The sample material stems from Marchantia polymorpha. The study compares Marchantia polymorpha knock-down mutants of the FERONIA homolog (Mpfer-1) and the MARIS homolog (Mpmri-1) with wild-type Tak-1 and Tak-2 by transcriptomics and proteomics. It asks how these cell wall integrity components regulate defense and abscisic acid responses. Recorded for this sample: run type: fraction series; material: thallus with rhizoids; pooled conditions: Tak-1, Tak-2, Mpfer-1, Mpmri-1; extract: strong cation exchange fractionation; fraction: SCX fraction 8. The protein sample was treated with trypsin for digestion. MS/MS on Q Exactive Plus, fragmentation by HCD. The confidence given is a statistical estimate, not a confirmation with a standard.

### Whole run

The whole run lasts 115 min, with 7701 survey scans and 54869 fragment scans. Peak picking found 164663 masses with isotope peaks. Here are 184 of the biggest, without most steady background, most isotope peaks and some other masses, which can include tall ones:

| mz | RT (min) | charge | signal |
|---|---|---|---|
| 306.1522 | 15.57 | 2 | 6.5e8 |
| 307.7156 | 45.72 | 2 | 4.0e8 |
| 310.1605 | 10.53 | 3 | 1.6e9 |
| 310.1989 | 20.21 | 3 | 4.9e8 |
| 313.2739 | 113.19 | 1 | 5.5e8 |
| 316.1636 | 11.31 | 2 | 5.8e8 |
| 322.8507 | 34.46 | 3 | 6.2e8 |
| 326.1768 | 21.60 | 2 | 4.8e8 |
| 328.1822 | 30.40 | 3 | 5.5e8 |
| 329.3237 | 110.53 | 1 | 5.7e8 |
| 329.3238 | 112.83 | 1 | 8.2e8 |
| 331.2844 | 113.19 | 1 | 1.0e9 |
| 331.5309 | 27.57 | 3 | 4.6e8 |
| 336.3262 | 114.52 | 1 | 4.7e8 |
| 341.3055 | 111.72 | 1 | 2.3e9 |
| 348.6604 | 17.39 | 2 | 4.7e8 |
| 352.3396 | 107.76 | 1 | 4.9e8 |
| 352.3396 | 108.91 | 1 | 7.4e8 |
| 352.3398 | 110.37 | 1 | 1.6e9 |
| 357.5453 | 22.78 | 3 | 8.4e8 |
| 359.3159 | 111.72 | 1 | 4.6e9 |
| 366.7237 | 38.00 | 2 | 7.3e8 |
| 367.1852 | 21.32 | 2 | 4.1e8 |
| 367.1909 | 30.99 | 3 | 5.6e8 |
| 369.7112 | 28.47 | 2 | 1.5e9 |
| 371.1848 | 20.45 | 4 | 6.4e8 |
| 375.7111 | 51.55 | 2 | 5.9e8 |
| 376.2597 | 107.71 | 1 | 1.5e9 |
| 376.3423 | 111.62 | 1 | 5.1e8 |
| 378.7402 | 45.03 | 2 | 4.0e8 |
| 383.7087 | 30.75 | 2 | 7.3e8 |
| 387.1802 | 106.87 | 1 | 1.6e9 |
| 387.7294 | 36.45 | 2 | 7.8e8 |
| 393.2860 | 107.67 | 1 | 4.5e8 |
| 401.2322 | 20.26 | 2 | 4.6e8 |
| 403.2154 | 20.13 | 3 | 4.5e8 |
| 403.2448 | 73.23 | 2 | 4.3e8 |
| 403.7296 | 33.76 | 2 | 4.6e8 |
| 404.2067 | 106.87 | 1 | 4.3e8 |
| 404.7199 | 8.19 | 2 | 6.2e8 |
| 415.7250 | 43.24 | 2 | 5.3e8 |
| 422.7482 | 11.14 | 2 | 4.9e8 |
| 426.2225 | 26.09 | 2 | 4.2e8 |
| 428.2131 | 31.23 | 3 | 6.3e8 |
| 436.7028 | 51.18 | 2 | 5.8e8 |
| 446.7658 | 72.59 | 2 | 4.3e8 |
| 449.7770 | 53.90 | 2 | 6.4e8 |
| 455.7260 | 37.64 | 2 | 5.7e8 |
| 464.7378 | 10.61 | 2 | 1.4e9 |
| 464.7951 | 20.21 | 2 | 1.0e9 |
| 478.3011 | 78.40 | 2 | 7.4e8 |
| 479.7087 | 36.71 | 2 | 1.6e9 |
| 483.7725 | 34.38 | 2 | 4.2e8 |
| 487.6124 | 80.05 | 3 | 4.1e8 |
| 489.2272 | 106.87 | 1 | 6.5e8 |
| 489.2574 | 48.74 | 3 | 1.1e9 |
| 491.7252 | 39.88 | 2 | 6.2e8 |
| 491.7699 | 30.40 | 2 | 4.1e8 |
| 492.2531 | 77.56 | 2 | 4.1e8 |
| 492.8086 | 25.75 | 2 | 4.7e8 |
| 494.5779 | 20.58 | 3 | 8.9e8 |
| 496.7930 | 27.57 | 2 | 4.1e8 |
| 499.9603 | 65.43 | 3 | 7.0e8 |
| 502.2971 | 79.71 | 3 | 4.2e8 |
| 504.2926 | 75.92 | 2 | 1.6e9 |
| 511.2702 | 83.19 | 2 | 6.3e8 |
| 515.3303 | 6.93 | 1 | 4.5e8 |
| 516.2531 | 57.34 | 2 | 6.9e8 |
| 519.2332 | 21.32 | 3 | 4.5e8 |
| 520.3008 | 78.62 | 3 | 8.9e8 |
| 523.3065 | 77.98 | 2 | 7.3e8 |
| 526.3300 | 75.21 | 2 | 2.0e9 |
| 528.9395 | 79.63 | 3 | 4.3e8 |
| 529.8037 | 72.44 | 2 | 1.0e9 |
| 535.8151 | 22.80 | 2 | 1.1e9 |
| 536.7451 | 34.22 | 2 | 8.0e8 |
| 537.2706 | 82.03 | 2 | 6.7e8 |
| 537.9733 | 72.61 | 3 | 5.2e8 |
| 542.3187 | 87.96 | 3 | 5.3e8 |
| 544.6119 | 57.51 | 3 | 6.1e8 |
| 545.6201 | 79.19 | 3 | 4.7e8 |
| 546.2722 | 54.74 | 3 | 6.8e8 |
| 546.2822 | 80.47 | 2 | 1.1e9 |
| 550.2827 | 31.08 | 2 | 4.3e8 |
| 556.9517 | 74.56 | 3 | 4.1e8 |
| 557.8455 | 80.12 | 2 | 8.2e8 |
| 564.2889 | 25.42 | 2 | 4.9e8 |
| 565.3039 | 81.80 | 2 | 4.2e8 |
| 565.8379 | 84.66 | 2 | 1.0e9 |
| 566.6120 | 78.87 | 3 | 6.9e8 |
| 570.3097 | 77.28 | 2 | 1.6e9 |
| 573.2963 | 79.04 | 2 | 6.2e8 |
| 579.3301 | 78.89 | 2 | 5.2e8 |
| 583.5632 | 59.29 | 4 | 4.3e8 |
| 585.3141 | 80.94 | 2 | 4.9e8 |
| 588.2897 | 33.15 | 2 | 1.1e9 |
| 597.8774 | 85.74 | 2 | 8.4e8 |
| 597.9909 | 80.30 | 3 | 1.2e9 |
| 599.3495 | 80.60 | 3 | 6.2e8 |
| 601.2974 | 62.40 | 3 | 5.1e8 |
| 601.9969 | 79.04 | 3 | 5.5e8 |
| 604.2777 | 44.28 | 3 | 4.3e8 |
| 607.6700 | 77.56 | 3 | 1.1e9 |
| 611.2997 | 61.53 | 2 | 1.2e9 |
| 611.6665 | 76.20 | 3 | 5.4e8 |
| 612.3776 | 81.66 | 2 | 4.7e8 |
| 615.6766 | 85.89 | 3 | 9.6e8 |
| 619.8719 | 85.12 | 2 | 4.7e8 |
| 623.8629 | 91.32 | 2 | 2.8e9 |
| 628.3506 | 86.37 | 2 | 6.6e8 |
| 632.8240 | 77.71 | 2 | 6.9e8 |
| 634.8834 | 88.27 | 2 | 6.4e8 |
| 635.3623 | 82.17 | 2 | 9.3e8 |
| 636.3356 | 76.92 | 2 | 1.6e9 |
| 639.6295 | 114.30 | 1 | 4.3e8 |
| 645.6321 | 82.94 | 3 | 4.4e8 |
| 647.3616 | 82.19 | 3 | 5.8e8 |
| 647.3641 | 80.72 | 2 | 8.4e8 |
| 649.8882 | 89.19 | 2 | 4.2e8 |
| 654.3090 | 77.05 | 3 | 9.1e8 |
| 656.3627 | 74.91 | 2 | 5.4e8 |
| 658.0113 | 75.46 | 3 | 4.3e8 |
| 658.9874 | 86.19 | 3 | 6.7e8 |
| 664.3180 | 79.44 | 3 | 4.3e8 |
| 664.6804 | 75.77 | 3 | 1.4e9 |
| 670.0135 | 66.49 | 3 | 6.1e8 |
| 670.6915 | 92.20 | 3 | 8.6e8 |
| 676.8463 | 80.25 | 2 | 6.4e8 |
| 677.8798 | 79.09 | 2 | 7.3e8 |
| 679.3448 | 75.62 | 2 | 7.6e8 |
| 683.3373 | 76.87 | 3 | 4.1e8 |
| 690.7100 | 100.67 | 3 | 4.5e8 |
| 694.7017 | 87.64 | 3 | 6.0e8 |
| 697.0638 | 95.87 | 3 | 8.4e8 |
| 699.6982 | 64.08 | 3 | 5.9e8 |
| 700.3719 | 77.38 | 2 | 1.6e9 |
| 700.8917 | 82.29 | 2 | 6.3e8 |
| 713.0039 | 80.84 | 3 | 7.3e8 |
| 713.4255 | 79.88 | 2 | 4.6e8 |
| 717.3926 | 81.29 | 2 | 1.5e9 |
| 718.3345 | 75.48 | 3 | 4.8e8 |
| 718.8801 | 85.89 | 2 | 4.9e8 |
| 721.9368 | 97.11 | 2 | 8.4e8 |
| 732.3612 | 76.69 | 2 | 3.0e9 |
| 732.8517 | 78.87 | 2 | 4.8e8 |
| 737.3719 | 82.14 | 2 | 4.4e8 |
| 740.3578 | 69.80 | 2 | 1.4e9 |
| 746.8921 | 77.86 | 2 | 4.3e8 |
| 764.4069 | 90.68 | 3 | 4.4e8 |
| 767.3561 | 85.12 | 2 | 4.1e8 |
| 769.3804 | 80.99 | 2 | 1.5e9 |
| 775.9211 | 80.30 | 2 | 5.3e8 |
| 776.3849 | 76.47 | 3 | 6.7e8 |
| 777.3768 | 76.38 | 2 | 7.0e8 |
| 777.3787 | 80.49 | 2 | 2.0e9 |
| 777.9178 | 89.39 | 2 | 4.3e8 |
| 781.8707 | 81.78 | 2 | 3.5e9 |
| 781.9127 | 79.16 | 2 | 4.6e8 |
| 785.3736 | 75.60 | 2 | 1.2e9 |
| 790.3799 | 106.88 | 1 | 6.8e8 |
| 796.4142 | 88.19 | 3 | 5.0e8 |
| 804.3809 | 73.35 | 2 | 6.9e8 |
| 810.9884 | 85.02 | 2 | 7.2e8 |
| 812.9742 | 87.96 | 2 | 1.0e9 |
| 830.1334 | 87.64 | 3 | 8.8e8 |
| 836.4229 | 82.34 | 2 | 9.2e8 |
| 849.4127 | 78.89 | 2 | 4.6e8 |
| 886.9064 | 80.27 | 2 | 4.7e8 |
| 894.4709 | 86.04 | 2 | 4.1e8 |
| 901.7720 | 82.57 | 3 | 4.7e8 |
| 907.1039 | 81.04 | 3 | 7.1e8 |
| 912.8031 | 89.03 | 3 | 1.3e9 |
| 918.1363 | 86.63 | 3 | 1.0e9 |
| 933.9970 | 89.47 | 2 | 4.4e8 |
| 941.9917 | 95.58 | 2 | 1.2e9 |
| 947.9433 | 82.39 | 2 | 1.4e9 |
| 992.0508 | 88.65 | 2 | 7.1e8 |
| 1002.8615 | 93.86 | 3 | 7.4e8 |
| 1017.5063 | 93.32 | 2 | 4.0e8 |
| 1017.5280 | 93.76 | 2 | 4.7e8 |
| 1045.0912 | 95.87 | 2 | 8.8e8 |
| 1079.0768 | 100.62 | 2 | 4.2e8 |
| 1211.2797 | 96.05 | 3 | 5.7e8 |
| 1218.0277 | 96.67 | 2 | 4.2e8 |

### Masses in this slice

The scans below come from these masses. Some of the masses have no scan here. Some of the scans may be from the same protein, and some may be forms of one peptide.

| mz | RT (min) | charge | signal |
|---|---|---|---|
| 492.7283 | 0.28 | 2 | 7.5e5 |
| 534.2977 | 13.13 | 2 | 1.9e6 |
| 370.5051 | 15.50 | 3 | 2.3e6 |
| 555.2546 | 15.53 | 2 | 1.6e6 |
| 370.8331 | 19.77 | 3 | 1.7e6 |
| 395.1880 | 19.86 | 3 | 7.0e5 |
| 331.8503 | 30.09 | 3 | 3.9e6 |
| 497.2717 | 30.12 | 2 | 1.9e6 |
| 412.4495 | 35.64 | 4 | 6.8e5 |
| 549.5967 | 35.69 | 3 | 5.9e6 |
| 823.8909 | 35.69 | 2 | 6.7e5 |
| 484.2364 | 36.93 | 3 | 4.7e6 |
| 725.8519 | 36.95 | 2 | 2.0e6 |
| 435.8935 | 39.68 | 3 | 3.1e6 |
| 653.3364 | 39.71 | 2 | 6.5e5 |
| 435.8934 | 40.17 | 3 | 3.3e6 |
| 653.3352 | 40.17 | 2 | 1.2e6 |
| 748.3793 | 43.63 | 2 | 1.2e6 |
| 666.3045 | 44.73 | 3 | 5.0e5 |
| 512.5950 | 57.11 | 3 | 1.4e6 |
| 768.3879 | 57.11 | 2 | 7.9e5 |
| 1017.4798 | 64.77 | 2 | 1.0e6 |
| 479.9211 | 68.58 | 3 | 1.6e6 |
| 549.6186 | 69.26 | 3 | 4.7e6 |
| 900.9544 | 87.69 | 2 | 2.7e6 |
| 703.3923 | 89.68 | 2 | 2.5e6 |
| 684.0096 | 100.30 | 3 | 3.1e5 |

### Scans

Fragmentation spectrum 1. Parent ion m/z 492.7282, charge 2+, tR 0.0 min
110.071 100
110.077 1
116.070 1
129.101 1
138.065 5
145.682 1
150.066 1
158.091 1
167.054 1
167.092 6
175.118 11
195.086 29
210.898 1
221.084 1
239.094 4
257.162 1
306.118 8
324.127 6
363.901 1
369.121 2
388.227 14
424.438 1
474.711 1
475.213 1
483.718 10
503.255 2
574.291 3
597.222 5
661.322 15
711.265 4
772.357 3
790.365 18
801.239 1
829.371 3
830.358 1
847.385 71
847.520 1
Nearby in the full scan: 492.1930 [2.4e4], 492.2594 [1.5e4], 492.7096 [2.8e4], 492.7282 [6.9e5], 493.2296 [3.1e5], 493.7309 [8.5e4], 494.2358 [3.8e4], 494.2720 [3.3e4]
Ions assigned: 175.118 = y1, 388.227 = y3, 503.255 = y4, 574.291 = y5, 661.322 = y6, 790.365 = y7, 847.385 = y8, 195.086 = b2, 324.127 = b3, 597.222 = b6, 711.265 = b7, 158.091 = y1-NH3, 257.162 = y2-NH3, 772.357 = y7-H2O, 829.371 = y8-H2O, 830.358 = y8-NH3, 306.118 = b3-H2O, 167.092 = a2, 483.718 = p-H2O 2+, 110.071 = H immonium
Peptide matches: {"HGESADNVR": 0.99}

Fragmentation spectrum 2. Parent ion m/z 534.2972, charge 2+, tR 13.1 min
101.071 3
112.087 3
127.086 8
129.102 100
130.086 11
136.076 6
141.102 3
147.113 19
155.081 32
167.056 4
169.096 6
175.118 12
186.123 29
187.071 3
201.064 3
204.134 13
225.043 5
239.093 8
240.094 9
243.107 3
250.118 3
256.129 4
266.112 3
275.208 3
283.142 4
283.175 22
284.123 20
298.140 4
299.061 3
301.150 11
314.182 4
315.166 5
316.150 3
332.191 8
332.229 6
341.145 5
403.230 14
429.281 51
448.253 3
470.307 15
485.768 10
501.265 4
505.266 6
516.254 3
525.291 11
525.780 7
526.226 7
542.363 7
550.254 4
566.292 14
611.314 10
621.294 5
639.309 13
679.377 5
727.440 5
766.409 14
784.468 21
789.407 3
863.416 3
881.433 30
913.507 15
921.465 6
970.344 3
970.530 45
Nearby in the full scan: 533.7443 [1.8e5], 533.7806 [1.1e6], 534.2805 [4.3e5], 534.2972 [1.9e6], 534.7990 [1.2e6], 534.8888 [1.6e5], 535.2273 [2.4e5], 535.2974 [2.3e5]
Ions assigned: -
Peptide matches: unidentified
A peptide near this m/z would explain some peaks: GKDSLYAQGK [z=2] - 147.113 = y1, 186.123 = b2, 204.134 = y2, 301.150 = b3, 332.191 = y3, 403.230 = y4, 501.265 = b5, 566.292 = y5, 679.377 = y6, 766.409 = y7, 881.433 = y8

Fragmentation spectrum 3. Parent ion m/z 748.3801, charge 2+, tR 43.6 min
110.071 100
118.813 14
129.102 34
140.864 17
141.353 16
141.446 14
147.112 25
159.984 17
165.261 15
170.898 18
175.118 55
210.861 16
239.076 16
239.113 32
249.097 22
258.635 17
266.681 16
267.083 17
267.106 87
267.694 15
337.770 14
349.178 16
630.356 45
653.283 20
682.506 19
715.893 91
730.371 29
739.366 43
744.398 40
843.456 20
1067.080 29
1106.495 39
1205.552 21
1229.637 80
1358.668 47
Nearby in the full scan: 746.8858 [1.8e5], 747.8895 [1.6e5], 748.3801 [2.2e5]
Ions assigned: 175.118 = y1, 349.178 = y3, 630.356 = y6, 744.398 = y7, 843.456 = y8, 1229.637 = y12, 1358.668 = y13, 267.106 = b2, 653.283 = b6, 249.097 = b2-H2O, 239.113 = a2, 739.366 = p-H2O 2+, 110.071 = H immonium
Peptide matches: {"HEDGTLVNPAISSR": 0.99}

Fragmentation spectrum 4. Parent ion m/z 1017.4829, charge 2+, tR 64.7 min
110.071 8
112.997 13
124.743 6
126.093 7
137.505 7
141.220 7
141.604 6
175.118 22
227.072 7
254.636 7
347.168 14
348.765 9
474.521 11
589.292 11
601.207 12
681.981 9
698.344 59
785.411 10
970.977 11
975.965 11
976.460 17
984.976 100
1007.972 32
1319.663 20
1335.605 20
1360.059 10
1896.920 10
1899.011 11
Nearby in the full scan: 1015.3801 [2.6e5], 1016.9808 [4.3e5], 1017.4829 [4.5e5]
Ions assigned: -
Peptide matches: unknown

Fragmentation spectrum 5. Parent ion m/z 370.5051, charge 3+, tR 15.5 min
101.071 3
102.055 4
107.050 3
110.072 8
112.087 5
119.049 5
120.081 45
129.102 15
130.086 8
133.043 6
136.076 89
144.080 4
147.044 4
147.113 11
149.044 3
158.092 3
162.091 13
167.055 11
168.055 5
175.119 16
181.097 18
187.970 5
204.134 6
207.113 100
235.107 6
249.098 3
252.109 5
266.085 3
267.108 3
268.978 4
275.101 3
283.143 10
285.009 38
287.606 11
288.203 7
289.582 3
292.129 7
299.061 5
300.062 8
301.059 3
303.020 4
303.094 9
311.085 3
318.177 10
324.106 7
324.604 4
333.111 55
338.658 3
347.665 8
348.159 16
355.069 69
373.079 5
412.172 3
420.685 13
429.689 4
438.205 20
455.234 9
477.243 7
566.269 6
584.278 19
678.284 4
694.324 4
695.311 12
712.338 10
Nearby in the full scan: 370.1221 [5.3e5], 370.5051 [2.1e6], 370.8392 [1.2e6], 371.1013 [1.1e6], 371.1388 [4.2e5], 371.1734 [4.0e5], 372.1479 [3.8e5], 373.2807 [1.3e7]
Ions assigned: 147.113 = y1, 204.134 = y2, 318.177 = y3, 455.234 = y4, 584.278 = y5, 712.338 = y6, 438.205 = y7 2+, 235.107 = b2, 129.102 = y1-H2O, 130.086 = y1-NH3, 566.269 = y5-H2O, 694.324 = y6-H2O, 695.311 = y6-NH3, 347.665 = y6-H2O 2+, 348.159 = y6-NH3 2+, 429.689 = y7-NH3 2+, 207.113 = a2, 249.098 = int. EH-H2O, 252.109 = int. HN, 267.108 = int. EH, 292.129 = int. YQ, 101.071 = Q immonium, 102.055 = E immonium, 110.072 = H immonium, 120.081 = F immonium, 136.076 = Y immonium
Peptide matches: {"SFYQEHNGK": 0.99}

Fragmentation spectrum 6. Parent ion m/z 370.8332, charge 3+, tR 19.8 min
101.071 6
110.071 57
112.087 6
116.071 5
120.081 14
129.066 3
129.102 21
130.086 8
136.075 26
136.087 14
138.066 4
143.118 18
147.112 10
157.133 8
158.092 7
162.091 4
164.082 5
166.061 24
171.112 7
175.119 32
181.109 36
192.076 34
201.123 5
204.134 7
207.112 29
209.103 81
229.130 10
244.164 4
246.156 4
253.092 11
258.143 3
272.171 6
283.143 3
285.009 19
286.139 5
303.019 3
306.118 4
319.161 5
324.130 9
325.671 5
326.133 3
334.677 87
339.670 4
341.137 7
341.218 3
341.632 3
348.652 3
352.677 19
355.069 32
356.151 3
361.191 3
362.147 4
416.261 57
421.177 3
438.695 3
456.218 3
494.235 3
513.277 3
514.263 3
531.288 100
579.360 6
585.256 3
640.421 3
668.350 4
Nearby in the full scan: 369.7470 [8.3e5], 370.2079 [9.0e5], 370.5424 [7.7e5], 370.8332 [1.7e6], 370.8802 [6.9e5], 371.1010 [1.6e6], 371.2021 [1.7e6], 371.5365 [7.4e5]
Against scan 5, the neutral mass is about 0.98 Da heavier. Recurring here: scan 5's y1 and y2. Shifted by that mass, divided by the ion's charge: scan 5's y3 to 319.161, y4 to 456.218, y5 to 585.256, y7 2+ to 438.695.
Ions assigned: 147.112 = y1, 204.134 = y2, 319.161 = y3, 456.218 = y4, 585.256 = y5, 438.695 = y7 2+, 129.102 = y1-H2O, 130.086 = y1-NH3, 348.652 = y6-NH3 2+, 207.112 = a2, 101.071 = Q immonium, 110.071 = H immonium, 120.081 = F immonium, 136.075 = Y immonium
Peptide matches: {"SFYQEHN[Deamidated]GK": 0.80}

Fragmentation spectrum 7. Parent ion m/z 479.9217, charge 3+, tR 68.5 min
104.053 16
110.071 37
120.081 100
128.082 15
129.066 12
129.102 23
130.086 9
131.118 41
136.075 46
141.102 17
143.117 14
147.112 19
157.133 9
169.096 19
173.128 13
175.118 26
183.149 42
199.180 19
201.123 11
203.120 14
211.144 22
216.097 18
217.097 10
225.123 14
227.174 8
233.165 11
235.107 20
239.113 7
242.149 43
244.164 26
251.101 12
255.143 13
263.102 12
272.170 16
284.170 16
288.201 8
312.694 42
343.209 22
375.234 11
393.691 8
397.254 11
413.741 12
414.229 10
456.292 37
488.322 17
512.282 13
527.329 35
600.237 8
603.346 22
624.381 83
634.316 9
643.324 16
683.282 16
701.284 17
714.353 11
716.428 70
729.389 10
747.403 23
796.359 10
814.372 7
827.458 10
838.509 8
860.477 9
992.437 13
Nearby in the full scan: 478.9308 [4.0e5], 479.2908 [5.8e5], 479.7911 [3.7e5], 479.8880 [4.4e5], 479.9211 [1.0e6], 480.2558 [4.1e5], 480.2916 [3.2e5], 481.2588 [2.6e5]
Ions assigned: 175.118 = y1, 272.170 = y2, 343.209 = y3, 456.292 = y4, 527.329 = y5, 624.381 = y6, 312.694 = y6 2+, 838.509 = y8, 263.102 = b2, 600.237 = b5, 701.284 = b6, 814.372 = b7, 255.143 = y2-NH3, 683.282 = b6-H2O, 796.359 = b7-H2O, 235.107 = a2, 110.071 = H immonium, 120.081 = F immonium
Peptide matches: {"FDAEHTIPAIAPR": 0.99}

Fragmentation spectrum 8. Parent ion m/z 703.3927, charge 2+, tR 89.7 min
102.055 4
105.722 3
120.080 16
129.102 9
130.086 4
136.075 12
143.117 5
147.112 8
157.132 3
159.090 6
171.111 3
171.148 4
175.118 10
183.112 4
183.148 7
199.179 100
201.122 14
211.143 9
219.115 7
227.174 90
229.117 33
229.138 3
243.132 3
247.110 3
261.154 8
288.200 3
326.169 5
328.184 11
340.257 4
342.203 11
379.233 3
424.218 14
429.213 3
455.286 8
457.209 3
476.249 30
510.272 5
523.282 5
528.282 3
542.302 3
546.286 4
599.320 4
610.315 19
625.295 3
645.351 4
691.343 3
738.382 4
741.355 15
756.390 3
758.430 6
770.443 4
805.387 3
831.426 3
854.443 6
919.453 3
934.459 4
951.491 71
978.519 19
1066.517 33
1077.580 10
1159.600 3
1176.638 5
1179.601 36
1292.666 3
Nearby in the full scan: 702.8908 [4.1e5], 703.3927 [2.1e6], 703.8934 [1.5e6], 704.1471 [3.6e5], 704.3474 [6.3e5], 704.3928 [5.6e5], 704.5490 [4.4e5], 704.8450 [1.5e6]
Ions assigned: 147.112 = y1, 261.154 = y2, 424.218 = y3, 523.282 = y4, 610.315 = y5, 741.355 = y6, 854.443 = y7, 951.491 = y8, 476.249 = y8 2+, 1066.517 = y9, 1179.601 = y10, 227.174 = b2, 340.257 = b3, 455.286 = b4, 129.102 = y1-H2O, 130.086 = y1-NH3, 934.459 = y8-NH3, 199.179 = a2, 183.148 = int. PL-CO, 211.143 = int. PL, 326.169 = int. LDP, 342.203 = int. LLD, 429.213 = int. PLMS, 457.209 = int. DPLM, 528.282 = int. PLMSV, 691.343 = int. PLMSVY, 136.075 = Y immonium
Peptide matches: {"LLLDPLMSVYNK": 0.99}
Apparently also in the isolation window: VEVVGYLVEELR [z=2] - 175.118 = y1, 229.117 = b2, 288.200 = y2, 328.184 = b3, 546.286 = y4, 645.351 = y5, 978.519 = y8, 1077.580 = y9

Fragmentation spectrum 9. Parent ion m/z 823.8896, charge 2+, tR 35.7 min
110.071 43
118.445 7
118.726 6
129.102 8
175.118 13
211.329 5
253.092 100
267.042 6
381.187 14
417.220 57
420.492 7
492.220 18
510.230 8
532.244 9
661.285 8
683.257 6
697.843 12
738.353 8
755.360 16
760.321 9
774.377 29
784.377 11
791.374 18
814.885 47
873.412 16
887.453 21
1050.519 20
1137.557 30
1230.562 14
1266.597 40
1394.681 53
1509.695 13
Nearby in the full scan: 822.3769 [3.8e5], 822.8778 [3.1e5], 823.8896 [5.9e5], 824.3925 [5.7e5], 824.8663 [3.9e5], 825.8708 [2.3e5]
Ions assigned: 175.118 = y1, 417.220 = y4, 532.244 = y5, 661.285 = y6, 774.377 = y7, 887.453 = y8, 1050.519 = y9, 1137.557 = y10, 1266.597 = y11, 1394.681 = y12, 697.843 = y12 2+, 1509.695 = y13, 755.360 = y13 2+, 253.092 = b2, 381.187 = b3, 510.230 = b4, 760.321 = b6, 873.412 = b7, 1230.562 = b10, 492.220 = b4-H2O, 814.885 = p-H2O 2+, 110.071 = H immonium
Peptide matches: {"HDKESYILEDGANR": 0.99}

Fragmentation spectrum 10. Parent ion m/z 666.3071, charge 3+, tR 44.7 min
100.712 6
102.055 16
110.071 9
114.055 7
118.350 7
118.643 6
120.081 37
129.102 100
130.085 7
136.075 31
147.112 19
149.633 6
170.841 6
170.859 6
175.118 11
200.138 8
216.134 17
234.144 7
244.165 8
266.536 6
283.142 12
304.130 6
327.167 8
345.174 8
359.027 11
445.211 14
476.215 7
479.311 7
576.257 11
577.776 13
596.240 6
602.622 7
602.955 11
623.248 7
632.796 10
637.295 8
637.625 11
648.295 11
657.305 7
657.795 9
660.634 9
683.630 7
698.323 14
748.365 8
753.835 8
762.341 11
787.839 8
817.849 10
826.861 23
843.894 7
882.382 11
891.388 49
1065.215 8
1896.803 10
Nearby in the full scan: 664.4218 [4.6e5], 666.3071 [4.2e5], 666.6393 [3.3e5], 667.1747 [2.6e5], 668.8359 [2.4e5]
Ions assigned: 175.118 = y1, 445.211 = y7 2+, 576.257 = y9 2+, 632.796 = y10 2+, 698.323 = y11 2+, 762.341 = y12 2+, 826.861 = y13 2+, 891.388 = y14 2+, 637.295 = y15 3+, 216.134 = b2, 345.174 = b3, 753.835 = y12-NH3 2+, 817.849 = y13-H2O 2+, 882.382 = y14-H2O 2+, 327.167 = b3-H2O, 660.634 = p-NH3 3+, 102.055 = E immonium, 120.081 = F immonium, 637.625 = y15 3+ isotope
Peptide matches: {"SKEEQMLFDENGERER": 0.99}

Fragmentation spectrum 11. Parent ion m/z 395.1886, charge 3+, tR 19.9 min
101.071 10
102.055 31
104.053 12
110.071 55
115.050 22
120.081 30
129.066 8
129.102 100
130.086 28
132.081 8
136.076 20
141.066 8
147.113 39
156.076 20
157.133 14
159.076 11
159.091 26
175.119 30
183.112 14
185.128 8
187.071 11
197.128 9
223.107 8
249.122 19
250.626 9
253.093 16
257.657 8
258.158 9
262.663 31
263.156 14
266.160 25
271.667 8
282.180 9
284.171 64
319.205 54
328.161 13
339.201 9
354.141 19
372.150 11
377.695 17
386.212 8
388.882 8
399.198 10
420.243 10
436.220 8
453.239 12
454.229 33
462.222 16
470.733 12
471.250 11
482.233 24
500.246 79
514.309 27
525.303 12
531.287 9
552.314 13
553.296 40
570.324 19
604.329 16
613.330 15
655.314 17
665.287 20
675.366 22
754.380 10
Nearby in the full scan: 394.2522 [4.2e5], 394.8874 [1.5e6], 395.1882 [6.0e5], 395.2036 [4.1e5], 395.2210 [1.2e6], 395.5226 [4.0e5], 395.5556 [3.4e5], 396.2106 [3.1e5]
Ions assigned: 147.113 = y1, 655.314 = y6, 328.161 = y6 2+, 754.380 = y7, 377.695 = y7 2+, 470.733 = y8 2+, 115.050 = b2, 129.102 = y1-H2O, 130.086 = y1-NH3, 462.222 = y8-NH3 2+, 102.055 = E immonium, 110.071 = H immonium, 159.091 = W immonium
Peptide matches: {"GGEWVNHAGEK": 0.99}
Apparently also in the isolation window: QVKDVITDHK [z=3] - 284.171 = y2, 399.198 = y3, 500.246 = y4, 570.324 = b5, 613.330 = y5

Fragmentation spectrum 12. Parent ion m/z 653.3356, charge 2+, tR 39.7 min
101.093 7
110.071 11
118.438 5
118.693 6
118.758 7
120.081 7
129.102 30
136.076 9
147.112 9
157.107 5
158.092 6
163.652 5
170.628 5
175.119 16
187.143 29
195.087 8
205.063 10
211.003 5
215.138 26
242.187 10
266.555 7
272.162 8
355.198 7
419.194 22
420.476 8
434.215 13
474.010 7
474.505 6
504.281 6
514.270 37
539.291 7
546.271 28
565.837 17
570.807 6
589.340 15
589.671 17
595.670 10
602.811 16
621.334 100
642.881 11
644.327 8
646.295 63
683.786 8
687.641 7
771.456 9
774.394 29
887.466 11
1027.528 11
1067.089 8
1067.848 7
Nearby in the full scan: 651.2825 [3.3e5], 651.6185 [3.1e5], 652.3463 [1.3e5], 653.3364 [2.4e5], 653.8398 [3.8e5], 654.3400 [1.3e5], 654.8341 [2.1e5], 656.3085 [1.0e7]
Ions assigned: 175.119 = y1, 434.215 = y3, 646.295 = y5, 774.394 = y6, 887.466 = y7, 546.271 = y9 2+, 602.811 = y10 2+, 215.138 = b2, 272.162 = b3, 419.194 = b4, 157.107 = y1-H2O, 158.092 = y1-NH3, 1027.528 = y9-CH4SO, 355.198 = b4-CH4SO, 514.270 = b5-H2O, 187.143 = a2, 621.334 = p-CH4SO 2+, 644.327 = p-H2O 2+, 205.063 = int. GM[Oxidation], 242.187 = int. IK
Peptide matches: {"TLGM[Oxidation]IKPDC[Carbamidomethyl]VR": 0.99}

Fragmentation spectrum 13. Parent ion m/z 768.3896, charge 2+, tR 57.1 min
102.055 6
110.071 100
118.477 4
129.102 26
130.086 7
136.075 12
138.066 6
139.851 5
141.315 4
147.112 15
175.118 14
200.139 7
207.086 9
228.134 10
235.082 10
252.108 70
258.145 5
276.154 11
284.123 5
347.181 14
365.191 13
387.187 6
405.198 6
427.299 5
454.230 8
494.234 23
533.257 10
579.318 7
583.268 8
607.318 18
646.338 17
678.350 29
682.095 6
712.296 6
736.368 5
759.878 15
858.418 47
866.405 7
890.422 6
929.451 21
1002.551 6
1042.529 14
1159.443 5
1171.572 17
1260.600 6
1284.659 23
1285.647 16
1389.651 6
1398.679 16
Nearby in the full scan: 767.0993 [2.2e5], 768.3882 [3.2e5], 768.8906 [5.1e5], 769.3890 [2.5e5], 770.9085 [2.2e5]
Ions assigned: 147.112 = y1, 276.154 = y2, 405.198 = y3, 533.257 = y4, 646.338 = y5, 858.418 = y7, 929.451 = y8, 1042.529 = y9, 1171.572 = y10, 1284.659 = y11, 252.108 = b2, 365.191 = b3, 494.234 = b4, 607.318 = b5, 678.350 = b6, 890.422 = b8, 1260.600 = b11, 1389.651 = b12, 129.102 = y1-H2O, 130.086 = y1-NH3, 258.145 = y2-H2O, 387.187 = y3-H2O, 235.082 = b2-NH3, 347.181 = b3-H2O, 579.318 = a5, 759.878 = p-NH3 2+, 200.139 = int. NL-CO, 228.134 = int. NL, 284.123 = int. APD, 454.230 = int. PDLQ, 583.268 = int. PDLQE, 102.055 = E immonium, 110.071 = H immonium
Peptide matches: {"HNLELAPDLQEEK": 0.99}

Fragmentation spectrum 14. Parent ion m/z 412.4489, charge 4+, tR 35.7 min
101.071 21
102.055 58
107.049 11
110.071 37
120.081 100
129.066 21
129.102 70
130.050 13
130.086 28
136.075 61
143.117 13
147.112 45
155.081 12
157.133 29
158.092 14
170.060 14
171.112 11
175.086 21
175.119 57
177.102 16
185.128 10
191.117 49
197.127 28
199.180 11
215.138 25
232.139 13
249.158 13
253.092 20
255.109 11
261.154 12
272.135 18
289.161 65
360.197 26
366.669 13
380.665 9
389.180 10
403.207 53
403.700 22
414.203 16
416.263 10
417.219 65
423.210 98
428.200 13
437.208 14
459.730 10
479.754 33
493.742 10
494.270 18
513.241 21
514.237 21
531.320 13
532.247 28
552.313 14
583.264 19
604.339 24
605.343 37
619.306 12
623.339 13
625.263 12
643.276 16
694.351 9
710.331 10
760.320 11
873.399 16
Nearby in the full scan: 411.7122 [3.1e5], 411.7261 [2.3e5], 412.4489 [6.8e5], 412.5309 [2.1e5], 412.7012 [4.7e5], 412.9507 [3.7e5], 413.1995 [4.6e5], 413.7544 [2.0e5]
Same neutral mass as scan 9, at another charge and at about the same time. Shared peaks include scan 9's b2, b6, b7, y1, y4 and y5.
Ions assigned: 175.119 = y1, 289.161 = y2, 360.197 = y3, 417.219 = y4, 532.247 = y5, 253.092 = b2, 760.320 = b6, 380.665 = b6 2+, 873.399 = b7, 437.208 = b7 2+, 493.742 = b8 2+, 158.092 = y1-NH3, 272.135 = y2-NH3, 514.237 = y5-H2O, 643.276 = y6-H2O, 428.200 = b7-H2O 2+, 102.055 = E immonium, 110.071 = H immonium, 136.075 = Y immonium
Peptide matches: {"HDKESYILEDGANR": 0.99}

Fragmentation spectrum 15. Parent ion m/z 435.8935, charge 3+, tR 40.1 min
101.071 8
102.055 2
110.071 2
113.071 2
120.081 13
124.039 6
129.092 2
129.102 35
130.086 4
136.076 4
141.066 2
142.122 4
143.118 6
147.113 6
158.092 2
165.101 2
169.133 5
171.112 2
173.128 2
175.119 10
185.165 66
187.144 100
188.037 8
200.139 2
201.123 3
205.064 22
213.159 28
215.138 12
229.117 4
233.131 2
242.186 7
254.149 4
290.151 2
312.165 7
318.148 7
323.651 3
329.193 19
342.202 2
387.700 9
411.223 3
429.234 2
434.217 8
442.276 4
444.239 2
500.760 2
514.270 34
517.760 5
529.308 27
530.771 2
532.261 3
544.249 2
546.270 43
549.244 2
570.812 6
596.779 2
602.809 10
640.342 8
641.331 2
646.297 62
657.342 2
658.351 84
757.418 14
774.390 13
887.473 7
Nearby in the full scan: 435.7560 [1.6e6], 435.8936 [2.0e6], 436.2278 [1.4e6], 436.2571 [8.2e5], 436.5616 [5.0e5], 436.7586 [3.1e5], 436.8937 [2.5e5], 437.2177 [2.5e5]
Same neutral mass as scan 12, in a different charge state and at about the same time. Shared peaks include scan 12's b2, y1, y3, y5, y6, y7, y9 2+ and y10 2+.
Ions assigned: 175.119 = y1, 434.217 = y3, 549.244 = y4, 646.297 = y5, 323.651 = y5 2+, 774.390 = y6, 387.700 = y6 2+, 887.473 = y7, 444.239 = y7 2+, 517.760 = y8 2+, 546.270 = y9 2+, 602.809 = y10 2+, 215.138 = b2, 757.418 = b7, 158.092 = y1-NH3, 570.812 = y10-CH4SO 2+, 254.149 = b3-H2O, 514.270 = b5-H2O, 187.144 = a2, 143.118 = int. LG-CO, 171.112 = int. LG, 205.064 = int. GM[Oxidation], 242.186 = int. IK, 318.148 = int. LGM[Oxidation]
Peptide matches: {"TLGM[Oxidation]IKPDC[Carbamidomethyl]VR": 0.99}
Apparently also in the isolation window: IVESIPGR [z=2] - 213.159 = b2, 329.193 = y3, 342.202 = b3, 429.234 = b4, 442.276 = y4, 529.308 = y5, 658.351 = y6

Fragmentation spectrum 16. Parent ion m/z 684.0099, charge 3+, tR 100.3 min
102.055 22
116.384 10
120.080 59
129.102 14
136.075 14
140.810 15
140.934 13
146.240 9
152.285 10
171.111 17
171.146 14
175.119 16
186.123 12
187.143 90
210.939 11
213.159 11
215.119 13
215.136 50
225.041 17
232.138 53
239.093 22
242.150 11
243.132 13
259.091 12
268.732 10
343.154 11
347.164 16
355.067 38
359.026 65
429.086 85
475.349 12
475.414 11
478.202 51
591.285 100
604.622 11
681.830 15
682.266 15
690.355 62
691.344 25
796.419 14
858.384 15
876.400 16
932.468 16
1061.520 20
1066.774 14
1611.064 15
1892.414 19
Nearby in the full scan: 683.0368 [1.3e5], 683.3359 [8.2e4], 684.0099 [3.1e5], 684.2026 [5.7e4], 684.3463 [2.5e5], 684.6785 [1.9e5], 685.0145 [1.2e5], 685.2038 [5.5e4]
Ions assigned: 175.119 = y1, 232.138 = y2, 347.164 = y3, 478.202 = y4, 591.285 = y5, 690.355 = y6, 1061.520 = y9, 215.136 = b2, 876.400 = b9, 858.384 = b9-H2O, 187.143 = a2, 171.111 = int. GL, 213.159 = int. LV, 242.150 = int. AGL, 243.132 = int. LE, 259.091 = int. EE, 102.055 = E immonium, 120.080 = F immonium
Peptide matches: {"TIFDAAEAGLEELVLMDGR": 0.99}

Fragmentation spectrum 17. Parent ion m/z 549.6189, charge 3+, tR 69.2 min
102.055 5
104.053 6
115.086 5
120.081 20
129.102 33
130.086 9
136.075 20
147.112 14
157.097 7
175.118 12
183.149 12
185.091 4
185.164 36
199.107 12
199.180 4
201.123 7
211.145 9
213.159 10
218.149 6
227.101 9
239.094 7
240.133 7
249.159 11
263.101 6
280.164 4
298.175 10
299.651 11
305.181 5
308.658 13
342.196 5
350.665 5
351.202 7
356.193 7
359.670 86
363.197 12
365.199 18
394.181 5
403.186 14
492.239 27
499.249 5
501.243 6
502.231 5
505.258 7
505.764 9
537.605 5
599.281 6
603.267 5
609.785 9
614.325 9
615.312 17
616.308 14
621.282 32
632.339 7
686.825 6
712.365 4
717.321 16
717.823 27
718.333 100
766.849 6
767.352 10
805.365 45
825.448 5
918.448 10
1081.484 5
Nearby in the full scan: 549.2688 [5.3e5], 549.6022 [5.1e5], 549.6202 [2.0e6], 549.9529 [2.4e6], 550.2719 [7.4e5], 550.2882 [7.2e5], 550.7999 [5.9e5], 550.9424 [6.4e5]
Ions assigned: 175.118 = y1, 363.197 = y3, 492.239 = y4, 621.282 = y5, 718.333 = y6, 359.670 = y6 2+, 805.365 = y7, 403.186 = y7 2+, 918.448 = y8, 632.339 = b5, 365.199 = b6 2+, 603.267 = y5-H2O, 350.665 = y6-H2O 2+, 394.181 = y7-H2O 2+, 499.249 = y9-H2O 2+, 240.133 = b2-NH3, 501.243 = b4-H2O, 502.231 = b4-NH3, 614.325 = b5-H2O, 615.312 = b5-NH3, 712.365 = b6-NH3, 356.193 = b6-H2O 2+, 825.448 = b7-NH3, 157.097 = int. SP-CO, 183.149 = int. LP-CO, 185.091 = int. SP, 199.107 = int. PE-CO, 201.123 = int. LS, 211.145 = int. LP, 227.101 = int. PE, 263.101 = int. FD, 280.164 = int. PLS-H2O, 298.175 = int. PLS, 102.055 = E immonium
Peptide matches: {"QKFDLPLSPEETSR": 0.99}

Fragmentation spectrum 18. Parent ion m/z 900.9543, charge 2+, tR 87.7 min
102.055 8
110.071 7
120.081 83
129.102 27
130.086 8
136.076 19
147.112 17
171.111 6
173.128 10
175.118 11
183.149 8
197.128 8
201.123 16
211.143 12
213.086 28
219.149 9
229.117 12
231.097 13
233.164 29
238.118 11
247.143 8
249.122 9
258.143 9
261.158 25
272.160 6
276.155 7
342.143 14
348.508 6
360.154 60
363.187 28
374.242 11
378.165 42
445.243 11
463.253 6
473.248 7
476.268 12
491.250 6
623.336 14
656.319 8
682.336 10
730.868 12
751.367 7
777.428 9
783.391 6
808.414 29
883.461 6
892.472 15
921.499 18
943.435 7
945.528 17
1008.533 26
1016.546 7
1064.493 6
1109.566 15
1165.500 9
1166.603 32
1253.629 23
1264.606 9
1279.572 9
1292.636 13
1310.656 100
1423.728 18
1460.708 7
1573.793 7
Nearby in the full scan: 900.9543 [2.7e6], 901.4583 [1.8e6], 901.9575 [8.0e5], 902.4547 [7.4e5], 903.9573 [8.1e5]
Ions assigned: 147.112 = y1, 276.155 = y2, 363.187 = y3, 476.268 = y4, 623.336 = y5, 808.414 = y7, 921.499 = y8, 1008.533 = y9, 1109.566 = y10, 1166.603 = y11, 1253.629 = y12, 1310.656 = y13, 1423.728 = y14, 231.097 = b2, 378.165 = b3, 491.250 = b4, 129.102 = y1-H2O, 130.086 = y1-NH3, 258.143 = y2-H2O, 1292.636 = y13-H2O, 213.086 = b2-H2O, 360.154 = b3-H2O, 102.055 = a1, 463.253 = a4, 171.111 = int. IG, 173.128 = int. SL-CO, 201.123 = int. SL, 233.164 = int. FI-CO, 249.122 = int. TF, 261.158 = int. FI, 120.081 = F immonium
Peptide matches: {"ETFIGSGTSLGQFLSEK": 0.99}

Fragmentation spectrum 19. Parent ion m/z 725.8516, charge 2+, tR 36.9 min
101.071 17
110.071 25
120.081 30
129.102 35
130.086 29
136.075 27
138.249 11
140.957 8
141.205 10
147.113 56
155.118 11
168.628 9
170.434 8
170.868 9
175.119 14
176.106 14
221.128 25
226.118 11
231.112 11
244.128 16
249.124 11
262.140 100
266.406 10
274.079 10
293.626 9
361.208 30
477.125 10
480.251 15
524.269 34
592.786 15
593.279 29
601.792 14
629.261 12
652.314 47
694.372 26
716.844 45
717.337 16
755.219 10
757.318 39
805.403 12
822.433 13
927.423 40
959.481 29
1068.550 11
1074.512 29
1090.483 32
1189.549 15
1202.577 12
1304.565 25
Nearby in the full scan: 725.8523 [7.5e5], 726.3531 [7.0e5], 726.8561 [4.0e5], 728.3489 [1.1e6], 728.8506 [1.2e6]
Ions assigned: 147.113 = y1, 262.140 = y2, 361.208 = y3, 524.269 = y4, 694.372 = y6, 822.433 = y7, 959.481 = y8, 480.251 = y8 2+, 1074.512 = y9, 1202.577 = y10, 601.792 = y10 2+, 652.314 = y11 2+, 249.124 = b2, 629.261 = b5, 757.318 = b6, 927.423 = b8, 1090.483 = b9, 1189.549 = b10, 1304.565 = b11, 129.102 = y1-H2O, 130.086 = y1-NH3, 244.128 = y2-H2O, 805.403 = y7-NH3, 592.786 = y10-H2O 2+, 593.279 = y10-NH3 2+, 231.112 = b2-H2O, 221.128 = a2, 716.844 = p-H2O 2+, 717.337 = p-NH3 2+, 101.071 = Q immonium, 110.071 = H immonium, 120.081 = F immonium, 136.075 = Y immonium
Peptide matches: {"FTQDHQGIYVDK": 0.99}

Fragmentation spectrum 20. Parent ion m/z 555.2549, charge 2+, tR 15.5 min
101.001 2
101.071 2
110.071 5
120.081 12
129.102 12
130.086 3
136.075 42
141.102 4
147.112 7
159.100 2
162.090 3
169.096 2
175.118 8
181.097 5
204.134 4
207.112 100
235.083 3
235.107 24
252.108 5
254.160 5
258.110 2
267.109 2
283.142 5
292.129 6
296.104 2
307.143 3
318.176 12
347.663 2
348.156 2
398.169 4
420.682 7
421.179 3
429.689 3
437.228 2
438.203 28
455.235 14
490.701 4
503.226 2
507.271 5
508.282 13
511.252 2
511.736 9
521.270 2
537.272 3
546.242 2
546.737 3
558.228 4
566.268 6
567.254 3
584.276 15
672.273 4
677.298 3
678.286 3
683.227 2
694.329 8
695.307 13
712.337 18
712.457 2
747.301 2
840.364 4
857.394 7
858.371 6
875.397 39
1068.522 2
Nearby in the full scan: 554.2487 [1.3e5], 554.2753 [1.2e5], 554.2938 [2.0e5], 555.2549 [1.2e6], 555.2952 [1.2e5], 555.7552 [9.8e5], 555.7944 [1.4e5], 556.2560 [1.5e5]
Same neutral mass as scan 5, at another charge and at about the same time. Shared peaks include that scan's b2, y1, y2, y3, y4, y5, y6 and y7 2+.
Ions assigned: 147.112 = y1, 204.134 = y2, 318.176 = y3, 455.235 = y4, 584.276 = y5, 712.337 = y6, 875.397 = y7, 438.203 = y7 2+, 511.736 = y8 2+, 235.107 = b2, 398.169 = b3, 129.102 = y1-H2O, 130.086 = y1-NH3, 566.268 = y5-H2O, 567.254 = y5-NH3, 694.329 = y6-H2O, 695.307 = y6-NH3, 347.663 = y6-H2O 2+, 348.156 = y6-NH3 2+, 857.394 = y7-H2O, 858.371 = y7-NH3, 429.689 = y7-NH3 2+, 503.226 = y8-NH3 2+, 207.112 = a2, 546.242 = p-H2O 2+, 546.737 = p-NH3 2+, 252.108 = int. HN, 258.110 = int. QE, 267.109 = int. EH, 292.129 = int. YQ, 558.228 = int. YQEH, 101.071 = Q immonium, 110.071 = H immonium, 120.081 = F immonium, 136.075 = Y immonium
Peptide matches: {"SFYQEHNGK": 0.99}

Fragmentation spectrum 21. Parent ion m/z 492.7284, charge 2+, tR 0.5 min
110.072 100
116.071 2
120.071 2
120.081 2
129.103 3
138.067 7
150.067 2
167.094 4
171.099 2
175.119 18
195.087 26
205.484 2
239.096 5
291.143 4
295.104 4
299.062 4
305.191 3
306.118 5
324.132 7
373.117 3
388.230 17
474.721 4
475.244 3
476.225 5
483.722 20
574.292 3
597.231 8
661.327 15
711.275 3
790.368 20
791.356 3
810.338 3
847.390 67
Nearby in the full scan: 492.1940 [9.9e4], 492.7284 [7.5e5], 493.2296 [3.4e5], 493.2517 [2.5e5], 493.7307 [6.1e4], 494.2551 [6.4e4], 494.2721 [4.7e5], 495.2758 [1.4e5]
Same precursor as scan 1. Recurring here: scan 1's b6, b7, y1, y3, y5, y6, y7 and y8.
Ions assigned: 175.119 = y1, 388.230 = y3, 574.292 = y5, 661.327 = y6, 790.368 = y7, 847.390 = y8, 195.087 = b2, 324.132 = b3, 597.231 = b6, 711.275 = b7, 810.338 = b8, 306.118 = b3-H2O, 167.094 = a2, 483.722 = p-H2O 2+, 110.072 = H immonium
Peptide matches: {"HGESADNVR": 0.99}

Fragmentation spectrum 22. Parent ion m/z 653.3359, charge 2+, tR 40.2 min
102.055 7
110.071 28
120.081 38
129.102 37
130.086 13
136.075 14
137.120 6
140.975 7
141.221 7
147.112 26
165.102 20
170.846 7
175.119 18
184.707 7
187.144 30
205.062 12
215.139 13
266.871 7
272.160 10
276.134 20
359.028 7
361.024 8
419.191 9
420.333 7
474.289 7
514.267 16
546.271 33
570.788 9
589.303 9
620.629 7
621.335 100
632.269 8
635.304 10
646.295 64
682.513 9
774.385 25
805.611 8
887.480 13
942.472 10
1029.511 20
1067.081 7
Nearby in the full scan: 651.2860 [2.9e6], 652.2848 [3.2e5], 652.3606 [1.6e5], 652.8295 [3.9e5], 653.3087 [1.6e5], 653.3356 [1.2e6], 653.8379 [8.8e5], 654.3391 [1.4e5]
Same precursor as scan 12. Shared peaks include scan 12's b2, b3, b4, y1, y5, y6, y7 and y9 2+.
Ions assigned: 175.119 = y1, 646.295 = y5, 774.385 = y6, 887.480 = y7, 546.271 = y9 2+, 215.139 = b2, 272.160 = b3, 419.191 = b4, 514.267 = b5-H2O, 187.144 = a2, 621.335 = p-CH4SO 2+
Peptide matches: {"TLGM[Oxidation]IKPDC[Carbamidomethyl]VR": 0.99}

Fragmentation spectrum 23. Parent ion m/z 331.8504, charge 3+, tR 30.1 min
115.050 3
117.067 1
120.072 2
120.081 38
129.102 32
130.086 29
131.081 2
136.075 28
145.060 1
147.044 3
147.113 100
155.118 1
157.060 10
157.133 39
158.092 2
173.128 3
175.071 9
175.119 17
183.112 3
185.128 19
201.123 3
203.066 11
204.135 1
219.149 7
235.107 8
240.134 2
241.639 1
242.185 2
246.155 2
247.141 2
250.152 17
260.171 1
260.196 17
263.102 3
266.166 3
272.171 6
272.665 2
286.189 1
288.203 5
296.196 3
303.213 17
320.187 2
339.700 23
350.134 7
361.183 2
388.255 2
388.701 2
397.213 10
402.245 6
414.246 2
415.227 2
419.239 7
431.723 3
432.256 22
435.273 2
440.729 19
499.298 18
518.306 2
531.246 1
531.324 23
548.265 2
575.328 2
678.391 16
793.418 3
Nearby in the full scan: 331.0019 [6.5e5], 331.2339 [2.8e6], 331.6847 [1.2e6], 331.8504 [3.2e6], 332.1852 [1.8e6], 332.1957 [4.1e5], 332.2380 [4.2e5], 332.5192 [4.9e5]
Ions assigned: 175.119 = y1, 303.213 = y2, 432.256 = y3, 531.324 = y4, 266.166 = y4 2+, 678.391 = y5, 339.700 = y5 2+, 793.418 = y6, 397.213 = y6 2+, 440.729 = y7 2+, 201.123 = b2, 158.092 = y1-NH3, 286.189 = y2-NH3, 414.246 = y3-H2O, 415.227 = y3-NH3, 388.701 = y6-NH3 2+, 431.723 = y7-H2O 2+, 183.112 = b2-H2O, 173.128 = a2, 350.134 = int. SDF, 120.081 = F immonium
Peptide matches: {"LSDFVEKR": 0.99}

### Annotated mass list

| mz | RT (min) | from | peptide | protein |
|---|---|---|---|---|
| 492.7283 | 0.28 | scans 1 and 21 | HGESADNVR | CBM20 domain-containing protein (A0A176WC31) |
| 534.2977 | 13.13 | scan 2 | unlabelled | - |
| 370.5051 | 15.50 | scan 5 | SFYQEHNGK | Nucleoside diphosphate kinase (A0AAF6B4F0) |
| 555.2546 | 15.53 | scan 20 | SFYQEHNGK | Nucleoside diphosphate kinase (A0AAF6B4F0) |
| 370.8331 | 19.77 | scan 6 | SFYQEHN[Deamidated]GK (uncertain) | Nucleoside diphosphate kinase (A0AAF6B4F0), if the peptide is right |
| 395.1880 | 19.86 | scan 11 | GGEWVNHAGEK | AB hydrolase-1 domain-containing protein (A0A176W139) |
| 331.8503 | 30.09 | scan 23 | LSDFVEKR | CBM20 domain-containing protein (A0A176WC31) |
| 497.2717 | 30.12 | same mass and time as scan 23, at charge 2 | LSDFVEKR | CBM20 domain-containing protein (A0A176WC31) |
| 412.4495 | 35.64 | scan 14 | HDKESYILEDGANR | CBM20 domain-containing protein (A0A176WC31) |
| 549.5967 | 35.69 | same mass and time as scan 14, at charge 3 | HDKESYILEDGANR | CBM20 domain-containing protein (A0A176WC31) |
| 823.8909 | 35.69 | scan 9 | HDKESYILEDGANR | CBM20 domain-containing protein (A0A176WC31) |
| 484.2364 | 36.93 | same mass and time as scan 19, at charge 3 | FTQDHQGIYVDK | CBM20 domain-containing protein (A0A176WC31) |
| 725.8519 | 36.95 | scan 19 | FTQDHQGIYVDK | CBM20 domain-containing protein (A0A176WC31) |
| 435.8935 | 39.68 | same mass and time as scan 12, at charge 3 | TLGM[Oxidation]IKPDC[Carbamidomethyl]VR | Nucleoside diphosphate kinase (A0AAF6B4F0) |
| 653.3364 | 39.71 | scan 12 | TLGM[Oxidation]IKPDC[Carbamidomethyl]VR | Nucleoside diphosphate kinase (A0AAF6B4F0) |
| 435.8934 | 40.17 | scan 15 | TLGM[Oxidation]IKPDC[Carbamidomethyl]VR | Nucleoside diphosphate kinase (A0AAF6B4F0) |
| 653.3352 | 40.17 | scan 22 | TLGM[Oxidation]IKPDC[Carbamidomethyl]VR | Nucleoside diphosphate kinase (A0AAF6B4F0) |
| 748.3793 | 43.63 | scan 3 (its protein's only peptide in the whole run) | HEDGTLVNPAISSR | Signal recognition particle 19 kDa protein (A0A176VVA1) (rests on one peptide) |
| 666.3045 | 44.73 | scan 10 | SKEEQMLFDENGERER | CBM20 domain-containing protein (A0A176WC31) |
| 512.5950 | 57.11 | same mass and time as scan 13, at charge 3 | HNLELAPDLQEEK | AB hydrolase-1 domain-containing protein (A0A176W139) |
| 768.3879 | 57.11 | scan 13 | HNLELAPDLQEEK | AB hydrolase-1 domain-containing protein (A0A176W139) |
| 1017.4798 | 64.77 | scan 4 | unlabelled | - |
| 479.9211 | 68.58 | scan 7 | FDAEHTIPAIAPR | AB hydrolase-1 domain-containing protein (A0A176W139) |
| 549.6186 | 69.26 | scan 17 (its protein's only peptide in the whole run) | QKFDLPLSPEETSR | Uncharacterized protein (A0AAF6BUS3) (rests on one peptide) |
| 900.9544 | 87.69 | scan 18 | ETFIGSGTSLGQFLSEK | BP28 C-terminal domain-containing protein (A0AAF6AM24) |
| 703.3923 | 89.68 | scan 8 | LLLDPLMSVYNK | BP28 C-terminal domain-containing protein (A0AAF6AM24) |
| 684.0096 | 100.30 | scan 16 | TIFDAAEAGLEELVLMDGR | BP28 C-terminal domain-containing protein (A0AAF6AM24) |

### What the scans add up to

- Scans 1, 9, 10, 14, 19, 21 and 23: 5 peptides of CBM20 domain-containing protein (AXG93_4295s1460, A0A176WC31). These scans cover residues 6-21, 98-111, 299-310, 619-627 and 647-654 of its 870 residues.
- Scans 5, 12, 15, 20 and 22: 2 peptides of Nucleoside diphosphate kinase (Mp_3g24660, A0AAF6B4F0). These scans cover residues 26-36 and 69-77 of its 177 residues. Scan 6 may belong here too.
- Scans 7, 11 and 13: 3 peptides of AB hydrolase-1 domain-containing protein (AXG93_1511s1000, A0A176W139). These scans cover residues 127-137, 171-183 and 397-409 of its 496 residues.
- Scans 8, 16 and 18: 3 peptides of BP28 C-terminal domain-containing protein (Mp_1g06160, A0AAF6AM24). These scans cover residues 44-62, 947-963 and 1813-1824 of its 2153 residues.